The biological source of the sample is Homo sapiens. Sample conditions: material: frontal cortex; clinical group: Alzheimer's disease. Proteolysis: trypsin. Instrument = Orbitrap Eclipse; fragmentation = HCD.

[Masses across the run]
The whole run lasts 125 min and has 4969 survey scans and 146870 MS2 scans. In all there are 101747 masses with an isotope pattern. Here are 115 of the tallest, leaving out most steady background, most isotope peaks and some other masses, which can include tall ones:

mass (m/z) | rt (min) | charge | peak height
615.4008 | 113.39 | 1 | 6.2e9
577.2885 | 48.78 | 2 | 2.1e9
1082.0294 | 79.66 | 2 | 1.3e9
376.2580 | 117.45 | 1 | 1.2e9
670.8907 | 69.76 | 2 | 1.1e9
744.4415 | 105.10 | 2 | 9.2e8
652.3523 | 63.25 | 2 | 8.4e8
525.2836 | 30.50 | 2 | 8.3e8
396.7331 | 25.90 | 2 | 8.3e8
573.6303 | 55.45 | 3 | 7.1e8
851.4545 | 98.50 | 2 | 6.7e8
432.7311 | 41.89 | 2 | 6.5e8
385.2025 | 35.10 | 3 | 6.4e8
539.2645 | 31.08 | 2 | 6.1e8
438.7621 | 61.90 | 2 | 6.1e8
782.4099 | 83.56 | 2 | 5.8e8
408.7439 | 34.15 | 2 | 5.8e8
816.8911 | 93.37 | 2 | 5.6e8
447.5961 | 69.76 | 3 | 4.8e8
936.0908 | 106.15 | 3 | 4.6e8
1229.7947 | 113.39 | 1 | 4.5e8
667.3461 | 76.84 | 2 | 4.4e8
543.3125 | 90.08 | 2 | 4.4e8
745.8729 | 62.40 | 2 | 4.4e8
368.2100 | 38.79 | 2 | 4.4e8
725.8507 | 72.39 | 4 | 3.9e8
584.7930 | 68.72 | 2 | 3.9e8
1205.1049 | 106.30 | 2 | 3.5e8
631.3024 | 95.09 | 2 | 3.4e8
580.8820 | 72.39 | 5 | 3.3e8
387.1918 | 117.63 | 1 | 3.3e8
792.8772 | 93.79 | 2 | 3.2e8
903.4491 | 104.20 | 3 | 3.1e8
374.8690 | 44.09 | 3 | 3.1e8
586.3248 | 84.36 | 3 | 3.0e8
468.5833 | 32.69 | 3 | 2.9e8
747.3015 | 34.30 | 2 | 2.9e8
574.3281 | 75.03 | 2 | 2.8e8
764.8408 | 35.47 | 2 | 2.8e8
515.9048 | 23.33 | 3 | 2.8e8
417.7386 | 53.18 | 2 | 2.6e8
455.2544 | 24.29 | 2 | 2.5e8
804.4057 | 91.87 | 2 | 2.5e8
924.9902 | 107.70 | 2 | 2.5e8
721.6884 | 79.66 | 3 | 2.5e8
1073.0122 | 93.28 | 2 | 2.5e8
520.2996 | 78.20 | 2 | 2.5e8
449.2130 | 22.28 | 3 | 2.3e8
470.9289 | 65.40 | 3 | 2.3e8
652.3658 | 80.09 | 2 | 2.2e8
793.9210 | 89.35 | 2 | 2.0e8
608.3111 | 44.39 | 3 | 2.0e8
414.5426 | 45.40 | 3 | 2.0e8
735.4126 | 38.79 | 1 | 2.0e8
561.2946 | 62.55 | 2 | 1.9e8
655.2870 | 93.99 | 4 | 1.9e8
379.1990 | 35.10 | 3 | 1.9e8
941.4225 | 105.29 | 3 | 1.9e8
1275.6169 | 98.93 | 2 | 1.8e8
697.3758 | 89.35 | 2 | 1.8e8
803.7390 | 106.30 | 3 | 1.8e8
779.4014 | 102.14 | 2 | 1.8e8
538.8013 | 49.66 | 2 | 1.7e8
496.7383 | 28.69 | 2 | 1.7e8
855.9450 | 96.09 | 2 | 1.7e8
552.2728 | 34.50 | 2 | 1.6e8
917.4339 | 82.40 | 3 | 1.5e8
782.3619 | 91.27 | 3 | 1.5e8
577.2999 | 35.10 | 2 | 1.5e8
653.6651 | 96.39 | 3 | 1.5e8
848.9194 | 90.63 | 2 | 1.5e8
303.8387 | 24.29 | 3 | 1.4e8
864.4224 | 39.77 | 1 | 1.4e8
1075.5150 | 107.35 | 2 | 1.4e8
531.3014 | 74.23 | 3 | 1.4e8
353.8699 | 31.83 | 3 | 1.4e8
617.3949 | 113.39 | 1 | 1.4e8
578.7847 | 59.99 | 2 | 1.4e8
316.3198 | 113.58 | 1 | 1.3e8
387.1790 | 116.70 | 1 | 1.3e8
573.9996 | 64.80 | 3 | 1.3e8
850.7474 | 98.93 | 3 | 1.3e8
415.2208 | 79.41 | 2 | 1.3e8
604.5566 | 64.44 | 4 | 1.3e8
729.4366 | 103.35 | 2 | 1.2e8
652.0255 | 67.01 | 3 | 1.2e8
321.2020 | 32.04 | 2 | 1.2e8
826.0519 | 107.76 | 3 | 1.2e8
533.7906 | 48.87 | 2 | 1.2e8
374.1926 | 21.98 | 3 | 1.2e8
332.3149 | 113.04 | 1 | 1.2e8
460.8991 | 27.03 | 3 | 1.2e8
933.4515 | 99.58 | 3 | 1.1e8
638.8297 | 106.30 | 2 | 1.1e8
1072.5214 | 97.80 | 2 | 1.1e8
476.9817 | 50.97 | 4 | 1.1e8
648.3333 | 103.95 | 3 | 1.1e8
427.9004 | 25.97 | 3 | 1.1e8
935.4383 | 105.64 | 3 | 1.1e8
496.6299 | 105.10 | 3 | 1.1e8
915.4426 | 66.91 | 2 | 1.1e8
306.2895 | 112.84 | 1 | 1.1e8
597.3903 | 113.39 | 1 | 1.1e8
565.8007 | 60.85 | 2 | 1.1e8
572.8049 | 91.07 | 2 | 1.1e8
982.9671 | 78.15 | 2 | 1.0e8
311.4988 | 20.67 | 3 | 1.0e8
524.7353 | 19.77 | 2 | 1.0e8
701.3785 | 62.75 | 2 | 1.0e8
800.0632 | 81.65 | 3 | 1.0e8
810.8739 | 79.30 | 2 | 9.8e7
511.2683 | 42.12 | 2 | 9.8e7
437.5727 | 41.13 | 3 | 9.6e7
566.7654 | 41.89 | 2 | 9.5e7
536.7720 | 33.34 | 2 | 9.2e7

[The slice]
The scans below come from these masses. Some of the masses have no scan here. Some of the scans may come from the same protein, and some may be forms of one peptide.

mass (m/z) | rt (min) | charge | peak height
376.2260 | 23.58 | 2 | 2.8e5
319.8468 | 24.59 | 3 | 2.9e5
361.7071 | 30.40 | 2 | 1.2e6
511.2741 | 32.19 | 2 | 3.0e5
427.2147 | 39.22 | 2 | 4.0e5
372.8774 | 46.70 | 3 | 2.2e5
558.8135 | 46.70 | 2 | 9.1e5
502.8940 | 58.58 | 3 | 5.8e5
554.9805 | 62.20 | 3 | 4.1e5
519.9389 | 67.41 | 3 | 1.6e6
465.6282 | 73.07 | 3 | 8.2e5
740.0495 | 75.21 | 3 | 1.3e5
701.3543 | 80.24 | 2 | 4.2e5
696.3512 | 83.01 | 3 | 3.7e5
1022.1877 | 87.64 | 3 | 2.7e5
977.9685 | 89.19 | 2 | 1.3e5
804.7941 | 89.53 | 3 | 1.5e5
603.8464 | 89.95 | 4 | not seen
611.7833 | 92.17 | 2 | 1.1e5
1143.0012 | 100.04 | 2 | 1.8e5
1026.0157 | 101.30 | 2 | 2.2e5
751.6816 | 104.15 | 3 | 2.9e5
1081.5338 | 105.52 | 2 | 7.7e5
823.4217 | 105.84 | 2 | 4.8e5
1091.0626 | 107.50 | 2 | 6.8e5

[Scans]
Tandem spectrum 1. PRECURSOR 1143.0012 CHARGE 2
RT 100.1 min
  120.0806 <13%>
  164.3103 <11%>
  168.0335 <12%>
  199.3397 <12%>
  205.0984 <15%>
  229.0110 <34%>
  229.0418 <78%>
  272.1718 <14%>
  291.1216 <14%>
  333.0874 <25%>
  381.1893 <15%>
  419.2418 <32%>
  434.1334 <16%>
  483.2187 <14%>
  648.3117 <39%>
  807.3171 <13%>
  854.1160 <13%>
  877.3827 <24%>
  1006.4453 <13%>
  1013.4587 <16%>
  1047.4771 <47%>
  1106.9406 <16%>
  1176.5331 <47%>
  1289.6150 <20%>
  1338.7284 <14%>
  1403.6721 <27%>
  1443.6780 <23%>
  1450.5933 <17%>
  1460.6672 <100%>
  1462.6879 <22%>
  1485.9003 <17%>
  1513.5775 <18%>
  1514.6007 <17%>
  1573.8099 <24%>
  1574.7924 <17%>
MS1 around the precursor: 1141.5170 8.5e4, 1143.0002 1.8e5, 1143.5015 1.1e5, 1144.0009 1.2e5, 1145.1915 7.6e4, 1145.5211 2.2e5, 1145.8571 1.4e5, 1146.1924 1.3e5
Annotation:
272.1718: y_2
419.2418: y_3
648.3117: y_6
877.3827: y_8
1047.4771: y_10
1176.5331: y_11
1289.6150: y_12
1403.6721: y_13
1460.6672: y_14
807.3171: b_7-H2O
205.0984: a_2
333.0874: internal C[Carbamidomethyl]GD
434.1334: internal TC[Carbamidomethyl]GD
120.0806: imm. F
Match: MTC[Carbamidomethyl]GDFIGNLEGLNDGGDFPR [0.90]

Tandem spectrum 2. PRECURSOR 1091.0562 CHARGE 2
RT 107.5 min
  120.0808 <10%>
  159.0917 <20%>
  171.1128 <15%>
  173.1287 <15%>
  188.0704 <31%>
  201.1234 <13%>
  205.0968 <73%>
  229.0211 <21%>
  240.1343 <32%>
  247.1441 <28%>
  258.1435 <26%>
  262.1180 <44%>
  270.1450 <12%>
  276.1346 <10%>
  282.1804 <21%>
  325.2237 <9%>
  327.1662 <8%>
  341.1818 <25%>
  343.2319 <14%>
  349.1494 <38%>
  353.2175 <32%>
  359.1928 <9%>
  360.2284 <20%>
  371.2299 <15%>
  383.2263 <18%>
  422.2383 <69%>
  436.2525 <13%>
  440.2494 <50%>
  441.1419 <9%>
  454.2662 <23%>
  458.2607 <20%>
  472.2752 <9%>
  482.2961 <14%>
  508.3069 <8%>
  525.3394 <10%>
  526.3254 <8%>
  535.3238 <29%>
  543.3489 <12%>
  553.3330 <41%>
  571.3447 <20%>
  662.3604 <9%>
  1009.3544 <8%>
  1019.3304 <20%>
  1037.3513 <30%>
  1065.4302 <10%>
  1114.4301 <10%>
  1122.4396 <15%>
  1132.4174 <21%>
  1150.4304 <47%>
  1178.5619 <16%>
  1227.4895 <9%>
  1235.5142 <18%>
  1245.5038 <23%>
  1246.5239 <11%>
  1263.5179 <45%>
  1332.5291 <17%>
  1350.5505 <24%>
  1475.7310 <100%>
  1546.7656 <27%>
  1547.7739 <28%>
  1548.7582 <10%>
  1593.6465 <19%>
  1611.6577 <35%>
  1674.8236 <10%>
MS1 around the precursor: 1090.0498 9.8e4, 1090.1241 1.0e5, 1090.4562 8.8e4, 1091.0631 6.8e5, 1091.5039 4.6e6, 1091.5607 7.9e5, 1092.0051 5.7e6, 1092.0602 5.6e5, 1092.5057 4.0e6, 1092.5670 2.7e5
Annotation:
662.3604: y_5
1178.5619: y_9
1475.7310: y_12
1546.7656: y_13
1674.8236: y_14
247.1441: b_2
360.2284: b_3
120.0808: imm. F
159.0917: imm. W
1547.7739: y_13 iso1
Match: VFLFQAPSLEQMQSWITR [0.90]

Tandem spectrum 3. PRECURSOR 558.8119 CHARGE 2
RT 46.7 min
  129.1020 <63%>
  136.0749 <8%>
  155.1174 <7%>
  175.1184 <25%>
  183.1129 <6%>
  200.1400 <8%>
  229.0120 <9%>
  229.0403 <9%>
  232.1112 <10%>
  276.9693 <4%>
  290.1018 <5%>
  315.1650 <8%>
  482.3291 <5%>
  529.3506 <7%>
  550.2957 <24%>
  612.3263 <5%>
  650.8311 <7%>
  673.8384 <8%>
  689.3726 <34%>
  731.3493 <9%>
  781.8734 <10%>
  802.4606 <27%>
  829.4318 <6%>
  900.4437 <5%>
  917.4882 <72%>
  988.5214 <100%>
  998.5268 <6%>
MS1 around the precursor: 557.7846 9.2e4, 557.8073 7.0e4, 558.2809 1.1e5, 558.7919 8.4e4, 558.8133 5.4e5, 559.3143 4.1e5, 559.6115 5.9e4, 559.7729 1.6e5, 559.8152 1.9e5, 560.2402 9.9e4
Annotation:
175.1184: y_1
529.3506: y_4
689.3726: y_5
802.4606: y_6
917.4882: y_7
988.5214: y_8
200.1400: b_2
315.1650: b_3
829.4318: b_7
900.4437: y_7-NH3
183.1129: b_2-NH3
550.2957: parent-NH3 2+
Match: KADLC[Carbamidomethyl]QLIR [0.99]

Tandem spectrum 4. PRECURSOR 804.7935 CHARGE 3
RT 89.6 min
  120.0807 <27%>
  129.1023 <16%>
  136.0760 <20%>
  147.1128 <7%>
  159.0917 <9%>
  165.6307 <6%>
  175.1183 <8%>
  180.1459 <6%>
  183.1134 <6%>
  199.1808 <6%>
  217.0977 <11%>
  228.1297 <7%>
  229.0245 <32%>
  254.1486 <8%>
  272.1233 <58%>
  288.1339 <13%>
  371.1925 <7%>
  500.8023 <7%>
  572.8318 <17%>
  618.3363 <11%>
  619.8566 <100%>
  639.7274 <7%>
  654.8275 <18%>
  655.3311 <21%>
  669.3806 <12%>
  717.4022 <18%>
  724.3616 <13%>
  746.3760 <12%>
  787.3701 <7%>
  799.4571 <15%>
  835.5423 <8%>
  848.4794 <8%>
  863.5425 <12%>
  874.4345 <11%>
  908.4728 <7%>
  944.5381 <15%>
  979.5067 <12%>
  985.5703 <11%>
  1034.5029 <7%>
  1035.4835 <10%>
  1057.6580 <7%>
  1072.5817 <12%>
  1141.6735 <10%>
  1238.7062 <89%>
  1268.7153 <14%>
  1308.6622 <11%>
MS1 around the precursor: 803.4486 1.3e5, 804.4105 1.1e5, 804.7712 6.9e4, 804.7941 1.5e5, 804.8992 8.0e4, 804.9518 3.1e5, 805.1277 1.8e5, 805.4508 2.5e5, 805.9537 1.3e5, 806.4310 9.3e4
Annotation:
175.1183: y_1
618.3363: y_5
717.4022: y_6
944.5381: y_8
1072.5817: y_9
1268.7153: y_11
863.5425: b_8
500.8023: b_9 2+
572.8318: b_11 2+
848.4794: b_16 2+
669.3806: y_12-H2O 2+
835.5423: a_8
Match: LGNVRPLLHGSPVQNIVGILC[Carbamidomethyl]R [0.90]

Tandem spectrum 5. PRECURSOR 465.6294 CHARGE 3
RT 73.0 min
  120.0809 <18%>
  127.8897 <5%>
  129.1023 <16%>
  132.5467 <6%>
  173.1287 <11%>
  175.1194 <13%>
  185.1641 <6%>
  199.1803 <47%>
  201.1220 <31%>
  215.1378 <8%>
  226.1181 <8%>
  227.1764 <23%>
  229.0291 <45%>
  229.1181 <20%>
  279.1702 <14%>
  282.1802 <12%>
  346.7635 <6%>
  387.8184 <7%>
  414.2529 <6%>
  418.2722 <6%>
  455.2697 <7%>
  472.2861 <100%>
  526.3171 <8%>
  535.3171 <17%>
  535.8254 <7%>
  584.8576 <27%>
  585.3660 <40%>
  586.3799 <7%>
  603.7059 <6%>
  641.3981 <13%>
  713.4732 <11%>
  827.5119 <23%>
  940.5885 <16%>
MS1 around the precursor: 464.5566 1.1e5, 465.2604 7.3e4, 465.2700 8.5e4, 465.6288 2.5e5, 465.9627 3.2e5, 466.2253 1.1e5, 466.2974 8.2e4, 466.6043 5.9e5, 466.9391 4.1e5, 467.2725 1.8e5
Annotation:
175.1194: y_1
472.2861: y_4
585.3660: y_5
713.4732: y_6
827.5119: y_7
414.2529: y_7 2+
940.5885: y_8
535.3171: y_9 2+
584.8576: y_10 2+
641.3981: y_11 2+
227.1764: b_2
455.2697: y_4-NH3
526.3171: y_9-H2O 2+
199.1803: a_2
173.1287: internal TV-CO
201.1220: internal TV
229.1181: internal VE
Match: LLVELNKIPTVR [0.99]

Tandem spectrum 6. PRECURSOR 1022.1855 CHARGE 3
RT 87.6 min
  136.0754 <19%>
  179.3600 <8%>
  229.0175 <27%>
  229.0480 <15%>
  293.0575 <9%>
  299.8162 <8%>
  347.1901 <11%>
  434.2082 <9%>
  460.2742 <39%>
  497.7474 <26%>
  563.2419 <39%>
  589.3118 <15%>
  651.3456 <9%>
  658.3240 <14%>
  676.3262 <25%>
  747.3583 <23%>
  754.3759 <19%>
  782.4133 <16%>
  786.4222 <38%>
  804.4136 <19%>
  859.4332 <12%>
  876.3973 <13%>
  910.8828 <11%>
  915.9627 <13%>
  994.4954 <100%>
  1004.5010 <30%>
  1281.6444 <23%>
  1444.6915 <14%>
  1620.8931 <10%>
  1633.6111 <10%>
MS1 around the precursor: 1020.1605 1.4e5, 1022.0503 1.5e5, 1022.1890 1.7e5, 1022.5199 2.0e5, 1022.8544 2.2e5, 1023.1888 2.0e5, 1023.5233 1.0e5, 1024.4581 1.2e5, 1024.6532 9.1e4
Annotation:
782.4133: y_8
994.4954: y_10
497.7474: y_10 2+
1281.6444: y_13
1444.6915: y_14
786.4222: b_8
754.3759: b_16 2+
136.0754: imm. Y
Match: NLVHGPPAPPQVGADGLYSSLPN[Deamidated]GLGGPPER [0.60]

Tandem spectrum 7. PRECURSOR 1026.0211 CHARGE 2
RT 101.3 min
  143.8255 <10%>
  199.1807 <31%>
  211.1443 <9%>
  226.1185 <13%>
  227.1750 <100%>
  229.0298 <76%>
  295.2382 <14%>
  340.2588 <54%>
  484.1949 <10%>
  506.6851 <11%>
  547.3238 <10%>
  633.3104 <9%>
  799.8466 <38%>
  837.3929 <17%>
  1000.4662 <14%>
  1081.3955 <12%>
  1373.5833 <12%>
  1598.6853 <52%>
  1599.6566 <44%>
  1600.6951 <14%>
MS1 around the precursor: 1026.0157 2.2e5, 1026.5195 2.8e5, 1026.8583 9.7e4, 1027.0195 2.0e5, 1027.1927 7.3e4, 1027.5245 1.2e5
Annotation:
633.3104: y_5
837.3929: y_7
1000.4662: y_8
1373.5833: y_11
1598.6853: y_13
799.8466: y_13 2+
227.1750: b_2
340.2588: b_3
199.1807: a_2
211.1443: internal LP
226.1185: internal PQ
Match: LLILPQEEDYGFDIEEK [0.90]

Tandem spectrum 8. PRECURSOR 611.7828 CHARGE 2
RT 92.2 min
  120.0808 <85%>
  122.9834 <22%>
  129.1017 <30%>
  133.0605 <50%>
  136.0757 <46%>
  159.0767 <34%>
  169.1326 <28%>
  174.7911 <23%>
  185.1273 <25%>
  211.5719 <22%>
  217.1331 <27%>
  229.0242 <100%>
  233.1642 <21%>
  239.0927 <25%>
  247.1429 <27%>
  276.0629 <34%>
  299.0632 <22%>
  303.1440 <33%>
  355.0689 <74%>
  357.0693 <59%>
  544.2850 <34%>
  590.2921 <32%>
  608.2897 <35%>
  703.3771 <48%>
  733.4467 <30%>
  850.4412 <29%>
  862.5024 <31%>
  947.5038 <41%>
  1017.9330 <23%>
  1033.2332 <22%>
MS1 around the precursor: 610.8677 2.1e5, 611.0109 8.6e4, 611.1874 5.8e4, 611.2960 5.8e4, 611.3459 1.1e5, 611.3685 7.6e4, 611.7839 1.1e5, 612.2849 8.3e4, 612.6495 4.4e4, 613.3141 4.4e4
Annotation:
303.1440: y_2
590.2921: y_5
703.3771: y_6
850.4412: y_7
947.5038: y_8
276.0629: b_2
120.0808: imm. F
Match: DC[Carbamidomethyl]PFLISSHF [0.99]

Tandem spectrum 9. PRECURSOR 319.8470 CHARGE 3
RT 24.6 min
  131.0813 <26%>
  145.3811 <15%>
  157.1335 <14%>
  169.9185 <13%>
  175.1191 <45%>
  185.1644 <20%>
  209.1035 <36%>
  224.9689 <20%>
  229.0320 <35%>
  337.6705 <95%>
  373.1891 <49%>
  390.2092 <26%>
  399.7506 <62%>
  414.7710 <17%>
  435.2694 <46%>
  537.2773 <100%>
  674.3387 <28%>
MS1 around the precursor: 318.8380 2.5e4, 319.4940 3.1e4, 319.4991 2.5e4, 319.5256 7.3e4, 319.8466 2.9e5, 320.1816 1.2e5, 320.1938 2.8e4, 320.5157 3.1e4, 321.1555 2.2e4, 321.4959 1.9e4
Annotation:
175.1191: y_1
390.2092: y_3
537.2773: y_4
674.3387: y_5
337.6705: y_5 2+
373.1891: y_6 2+
185.1644: a_2
209.1035: internal AH
Match: VLAHFSQR [0.99]

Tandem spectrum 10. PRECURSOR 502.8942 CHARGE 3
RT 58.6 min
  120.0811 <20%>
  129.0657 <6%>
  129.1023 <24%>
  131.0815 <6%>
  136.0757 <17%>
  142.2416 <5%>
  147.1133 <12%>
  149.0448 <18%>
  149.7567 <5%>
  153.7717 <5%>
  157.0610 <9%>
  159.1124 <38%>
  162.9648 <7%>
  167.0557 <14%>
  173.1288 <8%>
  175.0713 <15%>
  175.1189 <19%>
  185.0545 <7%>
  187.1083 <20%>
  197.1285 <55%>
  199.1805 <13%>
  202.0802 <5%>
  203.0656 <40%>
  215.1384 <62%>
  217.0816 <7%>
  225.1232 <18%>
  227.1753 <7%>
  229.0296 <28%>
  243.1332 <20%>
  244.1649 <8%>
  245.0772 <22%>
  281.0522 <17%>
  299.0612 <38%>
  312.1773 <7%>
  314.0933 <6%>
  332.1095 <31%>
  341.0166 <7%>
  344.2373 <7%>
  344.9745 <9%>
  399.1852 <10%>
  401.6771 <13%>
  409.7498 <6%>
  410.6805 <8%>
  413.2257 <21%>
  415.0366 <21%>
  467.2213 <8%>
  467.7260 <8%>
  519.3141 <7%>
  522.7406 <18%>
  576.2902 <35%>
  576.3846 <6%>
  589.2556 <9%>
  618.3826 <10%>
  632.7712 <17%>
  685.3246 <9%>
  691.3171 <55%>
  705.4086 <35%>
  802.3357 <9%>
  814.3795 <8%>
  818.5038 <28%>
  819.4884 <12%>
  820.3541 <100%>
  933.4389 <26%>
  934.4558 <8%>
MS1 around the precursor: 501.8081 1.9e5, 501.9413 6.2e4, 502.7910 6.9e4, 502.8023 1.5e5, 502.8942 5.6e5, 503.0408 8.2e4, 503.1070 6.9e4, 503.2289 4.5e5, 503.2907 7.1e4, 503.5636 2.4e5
Annotation:
175.1189: y_1
312.1773: y_2
413.2257: y_3
576.2902: y_4
691.3171: y_5
820.3541: y_6
410.6805: y_6 2+
933.4389: y_7
467.2213: y_7 2+
589.2556: y_9 2+
632.7712: y_10 2+
243.1332: b_2
802.3357: y_6-H2O
401.6771: y_6-H2O 2+
522.7406: y_8-H2O 2+
225.1232: b_2-H2O
215.1384: a_2
175.0713: internal SD-CO
185.0545: internal SD-H2O
203.0656: internal SD
217.0816: internal DE-CO
245.0772: internal DE
332.1095: internal SDE
136.0757: imm. Y
467.7260: y_7 2+ iso1
Match: ELSDEIEDYTHR [0.99]

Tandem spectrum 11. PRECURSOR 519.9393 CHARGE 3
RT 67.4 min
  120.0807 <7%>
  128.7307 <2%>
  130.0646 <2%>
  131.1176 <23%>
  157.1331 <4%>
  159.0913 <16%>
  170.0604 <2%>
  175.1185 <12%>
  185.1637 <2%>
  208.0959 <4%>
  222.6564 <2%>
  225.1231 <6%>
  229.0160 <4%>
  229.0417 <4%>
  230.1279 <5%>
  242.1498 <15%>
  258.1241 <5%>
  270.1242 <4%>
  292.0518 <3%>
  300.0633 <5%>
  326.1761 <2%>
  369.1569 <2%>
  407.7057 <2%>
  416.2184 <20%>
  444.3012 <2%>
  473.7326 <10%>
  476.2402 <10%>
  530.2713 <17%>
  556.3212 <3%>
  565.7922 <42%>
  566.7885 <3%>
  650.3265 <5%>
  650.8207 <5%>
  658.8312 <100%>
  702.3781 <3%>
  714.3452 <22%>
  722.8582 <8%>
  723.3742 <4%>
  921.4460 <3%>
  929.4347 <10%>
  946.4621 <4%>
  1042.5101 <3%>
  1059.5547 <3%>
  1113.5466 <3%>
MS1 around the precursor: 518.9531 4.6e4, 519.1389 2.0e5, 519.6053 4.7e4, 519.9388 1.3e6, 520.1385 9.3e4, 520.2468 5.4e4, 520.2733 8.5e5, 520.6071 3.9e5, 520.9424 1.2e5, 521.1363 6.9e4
Annotation:
175.1185: y_1
444.3012: y_3
222.6564: y_3 2+
702.3781: y_5
416.2184: y_6 2+
946.4621: y_7
473.7326: y_7 2+
1059.5547: y_8
530.2713: y_8 2+
565.7922: y_9 2+
658.8312: y_10 2+
722.8582: y_11 2+
242.1498: b_2
556.3212: y_4-NH3
407.7057: y_6-NH3 2+
929.4347: y_7-NH3
1042.5101: y_8-NH3
1113.5466: y_9-NH3
650.3265: y_10-NH3 2+
714.3452: y_11-NH3 2+
225.1231: b_2-NH3
230.1279: internal WA-CO
258.1241: internal WA
159.0913: imm. W
Match: LQWAIDEEELRR [0.99]

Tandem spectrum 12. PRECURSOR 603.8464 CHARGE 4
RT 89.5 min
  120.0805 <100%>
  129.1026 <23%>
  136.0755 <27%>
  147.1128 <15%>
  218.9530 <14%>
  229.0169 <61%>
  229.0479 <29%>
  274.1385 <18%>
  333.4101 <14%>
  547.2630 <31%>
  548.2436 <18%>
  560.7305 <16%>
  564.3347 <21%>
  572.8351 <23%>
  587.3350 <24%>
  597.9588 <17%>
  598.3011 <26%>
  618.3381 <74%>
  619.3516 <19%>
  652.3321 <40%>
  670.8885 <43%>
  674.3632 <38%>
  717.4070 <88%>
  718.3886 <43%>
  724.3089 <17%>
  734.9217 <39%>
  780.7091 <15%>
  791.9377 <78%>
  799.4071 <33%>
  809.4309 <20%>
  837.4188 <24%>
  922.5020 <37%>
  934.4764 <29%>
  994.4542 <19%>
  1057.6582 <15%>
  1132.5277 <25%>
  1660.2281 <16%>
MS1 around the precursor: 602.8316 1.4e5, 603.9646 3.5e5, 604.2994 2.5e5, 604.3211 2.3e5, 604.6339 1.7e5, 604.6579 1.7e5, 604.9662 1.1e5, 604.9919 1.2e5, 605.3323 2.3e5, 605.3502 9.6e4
The same neutral mass as scan 4, at another charge and at about the same time. Shared peaks include that scan's b_11 2+, y_5 and y_6.
Annotation:
618.3381: y_5
717.4070: y_6
572.8351: b_11 2+
670.8885: b_13 2+
734.9217: b_14 2+
791.9377: b_15 2+
Match: LGNVRPLLHGSPVQNIVGILC[Carbamidomethyl]R [0.90]

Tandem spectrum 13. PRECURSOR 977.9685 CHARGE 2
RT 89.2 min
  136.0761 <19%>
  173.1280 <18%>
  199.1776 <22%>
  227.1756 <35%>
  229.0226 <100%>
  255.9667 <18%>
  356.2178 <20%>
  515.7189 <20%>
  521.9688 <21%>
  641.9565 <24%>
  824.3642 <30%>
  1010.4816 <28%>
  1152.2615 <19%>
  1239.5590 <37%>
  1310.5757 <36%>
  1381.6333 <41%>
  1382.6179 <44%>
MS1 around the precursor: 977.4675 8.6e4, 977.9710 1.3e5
Annotation:
824.3642: y_6
1010.4816: y_8
1239.5590: y_10
1310.5757: y_11
1381.6333: y_12
227.1756: b_2
356.2178: b_3
199.1776: a_2
Match: ILEAFAANDSVFVENC[Carbamidomethyl]R [0.90]

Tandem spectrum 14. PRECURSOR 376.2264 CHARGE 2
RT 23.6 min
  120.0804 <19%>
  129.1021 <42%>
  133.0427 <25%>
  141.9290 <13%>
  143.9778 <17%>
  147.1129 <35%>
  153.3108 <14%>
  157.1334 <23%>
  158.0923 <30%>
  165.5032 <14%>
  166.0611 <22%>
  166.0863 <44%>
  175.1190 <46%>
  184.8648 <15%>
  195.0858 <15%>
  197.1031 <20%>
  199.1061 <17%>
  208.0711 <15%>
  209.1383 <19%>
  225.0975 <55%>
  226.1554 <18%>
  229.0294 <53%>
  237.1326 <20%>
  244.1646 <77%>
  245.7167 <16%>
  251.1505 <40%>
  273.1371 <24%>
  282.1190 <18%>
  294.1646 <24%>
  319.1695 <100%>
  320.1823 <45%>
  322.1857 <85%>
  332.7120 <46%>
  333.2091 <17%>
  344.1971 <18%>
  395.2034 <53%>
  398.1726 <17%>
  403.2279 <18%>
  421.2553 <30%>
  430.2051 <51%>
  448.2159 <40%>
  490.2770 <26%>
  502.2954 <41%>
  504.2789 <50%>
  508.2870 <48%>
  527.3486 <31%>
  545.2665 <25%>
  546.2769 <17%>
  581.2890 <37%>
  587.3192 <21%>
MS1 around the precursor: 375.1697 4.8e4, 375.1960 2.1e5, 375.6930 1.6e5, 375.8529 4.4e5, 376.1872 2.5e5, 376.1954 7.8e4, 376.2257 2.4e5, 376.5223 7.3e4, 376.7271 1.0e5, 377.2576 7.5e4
Annotation:
147.1129: y_1
244.1646: y_2
527.3486: y_5
332.7120: y_6 2+
225.0975: b_2
282.1190: b_3
395.2034: b_4
508.2870: b_5
129.1021: y_1-H2O
226.1554: y_2-H2O
490.2770: b_5-H2O
294.1646: b_6-H2O 2+
197.1031: a_2
421.2553: internal HGLL
Match: SHGLLPK [0.98]

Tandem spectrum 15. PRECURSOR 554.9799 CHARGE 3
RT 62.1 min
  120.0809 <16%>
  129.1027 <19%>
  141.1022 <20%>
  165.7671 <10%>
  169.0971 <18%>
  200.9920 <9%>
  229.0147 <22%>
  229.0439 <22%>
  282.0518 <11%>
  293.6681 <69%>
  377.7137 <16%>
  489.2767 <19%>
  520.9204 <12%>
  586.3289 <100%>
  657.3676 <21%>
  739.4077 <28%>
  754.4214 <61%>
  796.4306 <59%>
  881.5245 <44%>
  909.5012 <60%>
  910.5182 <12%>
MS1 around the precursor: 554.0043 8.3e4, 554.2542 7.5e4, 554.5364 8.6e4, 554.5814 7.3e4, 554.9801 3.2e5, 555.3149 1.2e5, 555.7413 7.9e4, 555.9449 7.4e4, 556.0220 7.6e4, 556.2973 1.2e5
Annotation:
489.2767: y_5
586.3289: y_6
293.6681: y_6 2+
657.3676: y_7
754.4214: y_8
377.7137: y_8 2+
739.4077: b_7
796.4306: b_8
141.1022: internal PA-CO
169.0971: internal PA
Match: ASVRPLN[Deamidated]GLPAPGGLSR [0.85]

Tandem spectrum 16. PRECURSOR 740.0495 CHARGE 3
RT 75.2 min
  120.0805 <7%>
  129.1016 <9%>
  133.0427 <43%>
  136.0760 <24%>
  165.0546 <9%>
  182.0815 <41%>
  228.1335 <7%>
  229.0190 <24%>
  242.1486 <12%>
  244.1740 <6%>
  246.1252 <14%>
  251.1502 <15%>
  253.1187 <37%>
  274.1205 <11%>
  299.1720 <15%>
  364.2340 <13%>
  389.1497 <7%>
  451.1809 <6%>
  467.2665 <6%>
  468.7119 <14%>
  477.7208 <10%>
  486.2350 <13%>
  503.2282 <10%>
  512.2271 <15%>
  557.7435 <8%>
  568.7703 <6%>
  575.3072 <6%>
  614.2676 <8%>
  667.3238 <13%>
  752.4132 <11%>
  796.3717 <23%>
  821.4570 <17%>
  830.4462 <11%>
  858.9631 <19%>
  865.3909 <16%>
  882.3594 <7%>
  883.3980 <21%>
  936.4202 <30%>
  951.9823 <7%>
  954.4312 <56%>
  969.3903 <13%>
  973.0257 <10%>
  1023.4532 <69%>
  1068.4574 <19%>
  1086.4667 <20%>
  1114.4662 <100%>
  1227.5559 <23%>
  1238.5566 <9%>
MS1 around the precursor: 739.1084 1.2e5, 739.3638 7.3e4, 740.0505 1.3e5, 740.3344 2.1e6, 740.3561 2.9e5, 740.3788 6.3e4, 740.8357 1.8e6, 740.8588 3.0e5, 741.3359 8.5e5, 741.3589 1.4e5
Annotation:
752.4132: y_15 2+
830.4462: y_17 2+
858.9631: y_18 2+
973.0257: y_20 2+
274.1205: b_2
389.1497: b_3
821.4570: y_17-H2O 2+
246.1252: a_2
Match: SWDLGGVSPPRPTPALGPGSNR [0.60]

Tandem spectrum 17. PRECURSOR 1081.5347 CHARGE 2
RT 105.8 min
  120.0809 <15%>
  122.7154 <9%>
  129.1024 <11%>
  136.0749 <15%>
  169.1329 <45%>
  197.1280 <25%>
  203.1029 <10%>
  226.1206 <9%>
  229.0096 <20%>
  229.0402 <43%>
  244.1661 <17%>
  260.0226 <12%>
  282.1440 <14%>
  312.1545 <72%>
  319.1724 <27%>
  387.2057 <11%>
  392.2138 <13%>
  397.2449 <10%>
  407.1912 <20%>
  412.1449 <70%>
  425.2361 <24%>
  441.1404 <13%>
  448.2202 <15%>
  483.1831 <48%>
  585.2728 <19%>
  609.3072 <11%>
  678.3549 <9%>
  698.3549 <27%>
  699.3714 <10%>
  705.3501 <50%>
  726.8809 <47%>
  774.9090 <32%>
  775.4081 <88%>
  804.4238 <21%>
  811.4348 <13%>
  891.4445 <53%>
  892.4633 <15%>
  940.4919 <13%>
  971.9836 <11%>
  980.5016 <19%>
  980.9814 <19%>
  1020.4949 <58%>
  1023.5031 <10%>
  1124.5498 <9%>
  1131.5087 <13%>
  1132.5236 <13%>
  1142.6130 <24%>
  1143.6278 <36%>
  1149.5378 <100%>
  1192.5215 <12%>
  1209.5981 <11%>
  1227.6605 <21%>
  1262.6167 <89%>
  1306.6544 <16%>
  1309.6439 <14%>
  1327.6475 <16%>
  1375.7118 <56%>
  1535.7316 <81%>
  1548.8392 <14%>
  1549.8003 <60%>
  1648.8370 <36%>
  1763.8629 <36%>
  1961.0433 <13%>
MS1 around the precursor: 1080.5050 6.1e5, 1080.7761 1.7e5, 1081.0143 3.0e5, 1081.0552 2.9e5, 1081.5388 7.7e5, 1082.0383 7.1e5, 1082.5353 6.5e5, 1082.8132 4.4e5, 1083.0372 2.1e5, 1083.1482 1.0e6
Annotation:
319.1724: y_3
448.2202: y_4
705.3501: y_7
804.4238: y_8
891.4445: y_9
1020.4949: y_10
1149.5378: y_11
1262.6167: y_12
1375.7118: y_13
1535.7316: y_14
1648.8370: y_15
1763.8629: y_16
980.5016: y_18 2+
203.1029: b_2
1131.5087: y_11-H2O
1132.5236: y_11-NH3
971.9836: y_18-NH3 2+
282.1440: b_3-H2O
1124.5498: b_10-H2O
169.1329: internal PV-CO
197.1280: internal PV
312.1545: internal PVD
387.2057: internal LC[Carbamidomethyl]L
585.2728: internal PVDLC[Carbamidomethyl]
698.3549: internal PVDLC[Carbamidomethyl]L
Match: TTPVDLC[Carbamidomethyl]LLEESVGSLEGSR [0.99]

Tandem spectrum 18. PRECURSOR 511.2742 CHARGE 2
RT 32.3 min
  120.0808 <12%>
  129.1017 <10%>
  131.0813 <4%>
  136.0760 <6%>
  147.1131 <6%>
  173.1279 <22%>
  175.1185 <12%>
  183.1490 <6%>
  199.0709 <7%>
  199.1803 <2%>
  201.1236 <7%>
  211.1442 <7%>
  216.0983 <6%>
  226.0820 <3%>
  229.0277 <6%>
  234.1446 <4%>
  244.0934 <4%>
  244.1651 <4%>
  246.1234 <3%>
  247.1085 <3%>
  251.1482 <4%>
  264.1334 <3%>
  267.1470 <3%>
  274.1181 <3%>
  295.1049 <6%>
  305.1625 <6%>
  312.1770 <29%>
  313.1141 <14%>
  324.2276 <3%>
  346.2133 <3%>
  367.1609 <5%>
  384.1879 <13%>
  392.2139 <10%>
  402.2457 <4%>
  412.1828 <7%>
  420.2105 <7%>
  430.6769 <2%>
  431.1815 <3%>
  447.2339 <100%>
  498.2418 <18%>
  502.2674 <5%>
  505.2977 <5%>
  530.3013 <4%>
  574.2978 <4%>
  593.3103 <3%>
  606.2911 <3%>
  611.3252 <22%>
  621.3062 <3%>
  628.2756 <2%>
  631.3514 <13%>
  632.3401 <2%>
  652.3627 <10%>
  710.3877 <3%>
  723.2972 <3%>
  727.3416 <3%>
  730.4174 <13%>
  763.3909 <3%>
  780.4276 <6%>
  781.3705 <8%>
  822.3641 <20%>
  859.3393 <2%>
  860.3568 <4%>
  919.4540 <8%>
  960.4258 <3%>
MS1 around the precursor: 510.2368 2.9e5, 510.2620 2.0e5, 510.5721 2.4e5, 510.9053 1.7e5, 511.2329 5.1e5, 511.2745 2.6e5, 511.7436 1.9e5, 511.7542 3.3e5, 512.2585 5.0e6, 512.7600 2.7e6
Annotation:
175.1185: y_1
402.2457: y_3
530.3013: y_4
631.3514: y_5
730.4174: y_6
274.1181: b_2-H2O
264.1334: a_2
502.2674: parent-H2O 2+
136.0760: imm. Y
Match: QYVTQINR [0.90]

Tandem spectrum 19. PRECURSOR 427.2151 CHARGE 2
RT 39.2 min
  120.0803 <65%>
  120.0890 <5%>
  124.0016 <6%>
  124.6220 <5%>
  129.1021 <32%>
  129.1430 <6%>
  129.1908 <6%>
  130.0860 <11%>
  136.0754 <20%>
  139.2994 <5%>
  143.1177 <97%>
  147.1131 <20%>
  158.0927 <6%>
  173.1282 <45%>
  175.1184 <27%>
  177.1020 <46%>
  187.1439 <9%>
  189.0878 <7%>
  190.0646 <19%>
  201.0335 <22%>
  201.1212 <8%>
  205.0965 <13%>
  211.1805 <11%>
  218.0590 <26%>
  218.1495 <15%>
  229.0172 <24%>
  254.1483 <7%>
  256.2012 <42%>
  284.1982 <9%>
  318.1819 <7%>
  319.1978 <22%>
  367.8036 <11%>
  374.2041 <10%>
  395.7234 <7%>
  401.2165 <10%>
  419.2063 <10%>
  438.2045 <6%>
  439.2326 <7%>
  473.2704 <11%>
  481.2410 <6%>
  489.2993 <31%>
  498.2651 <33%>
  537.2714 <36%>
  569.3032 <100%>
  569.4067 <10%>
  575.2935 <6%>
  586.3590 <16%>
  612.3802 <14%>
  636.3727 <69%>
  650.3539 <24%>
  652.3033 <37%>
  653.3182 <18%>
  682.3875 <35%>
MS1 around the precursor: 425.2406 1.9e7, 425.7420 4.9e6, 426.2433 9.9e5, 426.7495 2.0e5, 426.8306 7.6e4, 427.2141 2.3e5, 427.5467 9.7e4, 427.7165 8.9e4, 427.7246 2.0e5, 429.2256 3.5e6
Annotation:
147.1131: y_1
218.1495: y_2
319.1978: y_3
489.2993: y_5
636.3727: y_6
218.0590: b_2
129.1021: y_1-H2O
130.0860: y_1-NH3
201.1212: y_2-NH3
190.0646: a_2
318.1819: internal FGL
120.0803: imm. F
Match: GC[Carbamidomethyl]FGLTAK [0.99]

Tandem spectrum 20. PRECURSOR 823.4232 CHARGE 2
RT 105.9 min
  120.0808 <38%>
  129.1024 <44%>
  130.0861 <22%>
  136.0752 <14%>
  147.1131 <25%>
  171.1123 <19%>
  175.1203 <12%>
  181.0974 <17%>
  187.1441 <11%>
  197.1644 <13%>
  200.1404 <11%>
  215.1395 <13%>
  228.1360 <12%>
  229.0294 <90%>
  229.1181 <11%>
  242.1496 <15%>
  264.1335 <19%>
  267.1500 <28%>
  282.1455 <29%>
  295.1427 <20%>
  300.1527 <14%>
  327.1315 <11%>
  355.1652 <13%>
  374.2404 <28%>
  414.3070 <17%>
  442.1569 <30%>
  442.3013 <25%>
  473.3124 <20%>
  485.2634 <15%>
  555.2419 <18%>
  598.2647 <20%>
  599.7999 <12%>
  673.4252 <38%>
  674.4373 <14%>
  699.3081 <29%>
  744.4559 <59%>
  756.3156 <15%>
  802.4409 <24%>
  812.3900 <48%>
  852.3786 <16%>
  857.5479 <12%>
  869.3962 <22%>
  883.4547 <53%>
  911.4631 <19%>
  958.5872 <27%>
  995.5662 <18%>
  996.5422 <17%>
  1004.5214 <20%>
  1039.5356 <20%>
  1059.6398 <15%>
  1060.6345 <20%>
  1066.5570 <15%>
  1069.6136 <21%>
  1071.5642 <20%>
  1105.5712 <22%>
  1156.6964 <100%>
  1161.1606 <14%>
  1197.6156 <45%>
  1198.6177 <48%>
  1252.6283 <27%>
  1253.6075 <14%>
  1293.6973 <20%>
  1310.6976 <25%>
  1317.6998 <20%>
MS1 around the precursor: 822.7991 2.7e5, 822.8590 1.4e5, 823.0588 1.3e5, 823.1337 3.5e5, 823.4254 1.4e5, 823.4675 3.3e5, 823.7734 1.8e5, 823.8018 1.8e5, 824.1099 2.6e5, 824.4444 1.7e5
Annotation:
175.1203: y_1
1004.5214: y_9
1105.5712: y_10
1252.6283: y_11
295.1427: b_2
812.3900: b_7-H2O
267.1500: a_2
120.0808: imm. F
Match: FFVFTGMTLDQALR [0.90]

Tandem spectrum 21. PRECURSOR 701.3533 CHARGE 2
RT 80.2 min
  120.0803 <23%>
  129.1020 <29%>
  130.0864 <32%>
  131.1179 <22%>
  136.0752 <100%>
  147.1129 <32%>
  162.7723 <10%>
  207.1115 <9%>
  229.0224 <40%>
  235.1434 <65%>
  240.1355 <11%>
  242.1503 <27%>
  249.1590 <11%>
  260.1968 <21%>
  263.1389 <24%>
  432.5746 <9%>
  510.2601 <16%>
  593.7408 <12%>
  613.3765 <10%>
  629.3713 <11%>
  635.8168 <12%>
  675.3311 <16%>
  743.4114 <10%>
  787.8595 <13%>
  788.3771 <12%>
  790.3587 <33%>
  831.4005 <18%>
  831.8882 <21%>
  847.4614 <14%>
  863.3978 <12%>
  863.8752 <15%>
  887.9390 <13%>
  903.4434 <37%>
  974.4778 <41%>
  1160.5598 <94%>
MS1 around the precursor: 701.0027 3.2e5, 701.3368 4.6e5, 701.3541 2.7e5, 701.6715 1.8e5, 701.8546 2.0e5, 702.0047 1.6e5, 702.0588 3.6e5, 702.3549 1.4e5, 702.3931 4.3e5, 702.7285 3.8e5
Compared with scan 11, the neutral mass is about 156.10 Da lighter. The peaks in common include that scan's b_2. Moved by the same mass: that scan's y_7 to 790.3587 (y_6 here), y_8 to 903.4434 (y_7 here).
Annotation:
675.3311: y_5
790.3587: y_6
903.4434: y_7
974.4778: y_8
1160.5598: y_9
242.1503: b_2
Match: LQWAIDEEELR [0.99]

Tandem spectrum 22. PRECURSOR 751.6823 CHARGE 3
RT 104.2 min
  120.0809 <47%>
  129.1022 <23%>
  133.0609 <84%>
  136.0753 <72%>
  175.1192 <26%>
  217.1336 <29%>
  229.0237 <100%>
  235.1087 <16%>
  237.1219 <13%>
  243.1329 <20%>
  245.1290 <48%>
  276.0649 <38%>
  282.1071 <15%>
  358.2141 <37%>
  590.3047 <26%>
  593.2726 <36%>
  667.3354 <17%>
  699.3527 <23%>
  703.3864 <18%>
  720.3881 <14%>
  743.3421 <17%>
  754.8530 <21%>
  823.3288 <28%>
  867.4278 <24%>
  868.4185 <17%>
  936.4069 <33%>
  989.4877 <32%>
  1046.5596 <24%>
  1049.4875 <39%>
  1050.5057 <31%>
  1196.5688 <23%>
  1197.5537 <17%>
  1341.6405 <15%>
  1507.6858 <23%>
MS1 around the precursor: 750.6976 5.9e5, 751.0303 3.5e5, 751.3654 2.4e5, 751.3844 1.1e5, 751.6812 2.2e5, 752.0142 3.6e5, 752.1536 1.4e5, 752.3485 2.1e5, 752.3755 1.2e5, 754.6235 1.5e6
Annotation:
175.1192: y_1
593.2726: y_5
823.3288: y_7
936.4069: y_8
1049.4875: y_9
1196.5688: y_10
1507.6858: y_13
867.4278: y_15 2+
989.4877: y_17 2+
276.0649: b_2
358.2141: internal PFL
120.0809: imm. F
Match: DC[Carbamidomethyl]PFLISSHFLLDDGMETR [0.99]

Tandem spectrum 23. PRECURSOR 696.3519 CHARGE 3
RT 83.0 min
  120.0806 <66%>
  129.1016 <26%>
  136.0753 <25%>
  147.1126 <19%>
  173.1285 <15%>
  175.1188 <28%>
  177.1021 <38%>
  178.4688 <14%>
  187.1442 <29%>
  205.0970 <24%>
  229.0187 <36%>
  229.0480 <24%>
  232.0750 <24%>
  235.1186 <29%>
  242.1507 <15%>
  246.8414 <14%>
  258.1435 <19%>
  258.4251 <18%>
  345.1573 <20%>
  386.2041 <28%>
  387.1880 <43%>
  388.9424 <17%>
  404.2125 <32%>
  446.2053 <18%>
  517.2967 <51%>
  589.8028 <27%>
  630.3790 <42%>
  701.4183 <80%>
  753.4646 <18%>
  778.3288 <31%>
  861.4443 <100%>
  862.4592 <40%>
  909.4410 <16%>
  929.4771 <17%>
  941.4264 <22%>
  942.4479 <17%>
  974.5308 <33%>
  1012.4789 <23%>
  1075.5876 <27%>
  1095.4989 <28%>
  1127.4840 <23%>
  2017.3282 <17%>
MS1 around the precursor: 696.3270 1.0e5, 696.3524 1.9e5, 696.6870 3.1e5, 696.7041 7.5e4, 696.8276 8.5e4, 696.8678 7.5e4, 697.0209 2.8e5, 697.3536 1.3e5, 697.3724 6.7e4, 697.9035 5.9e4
Annotation:
147.1126: y_1
404.2125: y_3
517.2967: y_4
630.3790: y_5
701.4183: y_6
861.4443: y_7
974.5308: y_8
1075.5876: y_9
205.0970: b_2
941.4264: b_8
129.1016: y_1-H2O
258.1435: y_2-H2O
386.2041: y_3-H2O
387.1880: y_3-NH3
1095.4989: b_10-H2O
177.1021: a_2
232.0750: internal C[Carbamidomethyl]A
235.1186: internal PH
242.1507: internal IQ
345.1573: internal LC[Carbamidomethyl]A
446.2053: internal ATLC[Carbamidomethyl]
120.0806: imm. F
Match: GFIPHC[Carbamidomethyl]TQATLC[Carbamidomethyl]ALIQEK [0.99]

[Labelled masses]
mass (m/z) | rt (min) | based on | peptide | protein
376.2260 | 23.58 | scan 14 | SHGLLPK | PREX1
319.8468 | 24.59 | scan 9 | VLAHFSQR | PSD
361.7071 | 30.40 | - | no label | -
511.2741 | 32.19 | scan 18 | QYVTQINR | PREX1
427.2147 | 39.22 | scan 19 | GC[Carbamidomethyl]FGLTAK | PREX1
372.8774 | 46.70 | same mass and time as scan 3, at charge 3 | KADLC[Carbamidomethyl]QLIR | PARP4
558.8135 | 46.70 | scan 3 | KADLC[Carbamidomethyl]QLIR | PARP4
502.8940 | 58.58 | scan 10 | ELSDEIEDYTHR | SCAI
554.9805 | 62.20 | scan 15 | ASVRPLN[Deamidated]GLPAPGGLSR | PSD
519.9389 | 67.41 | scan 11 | LQWAIDEEELRR | PSD
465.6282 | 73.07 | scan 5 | LLVELNKIPTVR | PREX1
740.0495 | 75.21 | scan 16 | SWDLGGVSPPRPTPALGPGSNR (uncertain) | PSD, if the peptide is right
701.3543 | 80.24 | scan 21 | LQWAIDEEELR | PSD
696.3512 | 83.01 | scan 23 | GFIPHC[Carbamidomethyl]TQATLC[Carbamidomethyl]ALIQEK | PARP4
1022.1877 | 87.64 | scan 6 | NLVHGPPAPPQVGADGLYSSLPN[Deamidated]GLGGPPER (uncertain) | PSD, if the peptide is right
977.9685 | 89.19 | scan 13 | ILEAFAANDSVFVENC[Carbamidomethyl]R | PREX1
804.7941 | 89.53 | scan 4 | LGNVRPLLHGSPVQNIVGILC[Carbamidomethyl]R | PARP4
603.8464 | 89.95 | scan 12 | LGNVRPLLHGSPVQNIVGILC[Carbamidomethyl]R | PARP4
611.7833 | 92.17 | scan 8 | DC[Carbamidomethyl]PFLISSHF | PARP4
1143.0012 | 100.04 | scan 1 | MTC[Carbamidomethyl]GDFIGNLEGLNDGGDFPR | PSD
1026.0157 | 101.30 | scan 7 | LLILPQEEDYGFDIEEK | PREX1
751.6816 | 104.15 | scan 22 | DC[Carbamidomethyl]PFLISSHFLLDDGMETR | PARP4
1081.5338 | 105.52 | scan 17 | TTPVDLC[Carbamidomethyl]LLEESVGSLEGSR | PARP4
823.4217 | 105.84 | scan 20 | FFVFTGMTLDQALR | PSD
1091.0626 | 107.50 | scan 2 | VFLFQAPSLEQMQSWITR | PSD

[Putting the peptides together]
- Scans 1, 2, 9, 11, 15, 20 and 21: 7 peptides of PH and SEC7 domain-containing protein 1 (PSD, A5PKW4). These scans cover residues 109-125, 597-610, 628-635, 673-693, 708-719 and 846-863 of its 1024 residues. Scans 6 and 16 may belong here too.
- Scans 3, 4, 8, 12, 17, 22 and 23: 6 peptides of Protein mono-ADP-ribosyltransferase PARP4 (PARP4, Q9UKK3). These scans cover residues 181-199, 346-354, 430-451, 1088-1105 and 1493-1512 of its 1724 residues.
- Scans 5, 7, 13, 14, 18 and 19: 6 peptides of Phosphatidylinositol 3,4,5-trisphosphate-dependent Rac exchanger 1 protein (PREX1, Q8TCU6). These scans cover residues 158-169, 626-642, 878-902, 1095-1102 and 1605-1611 of its 1659 residues.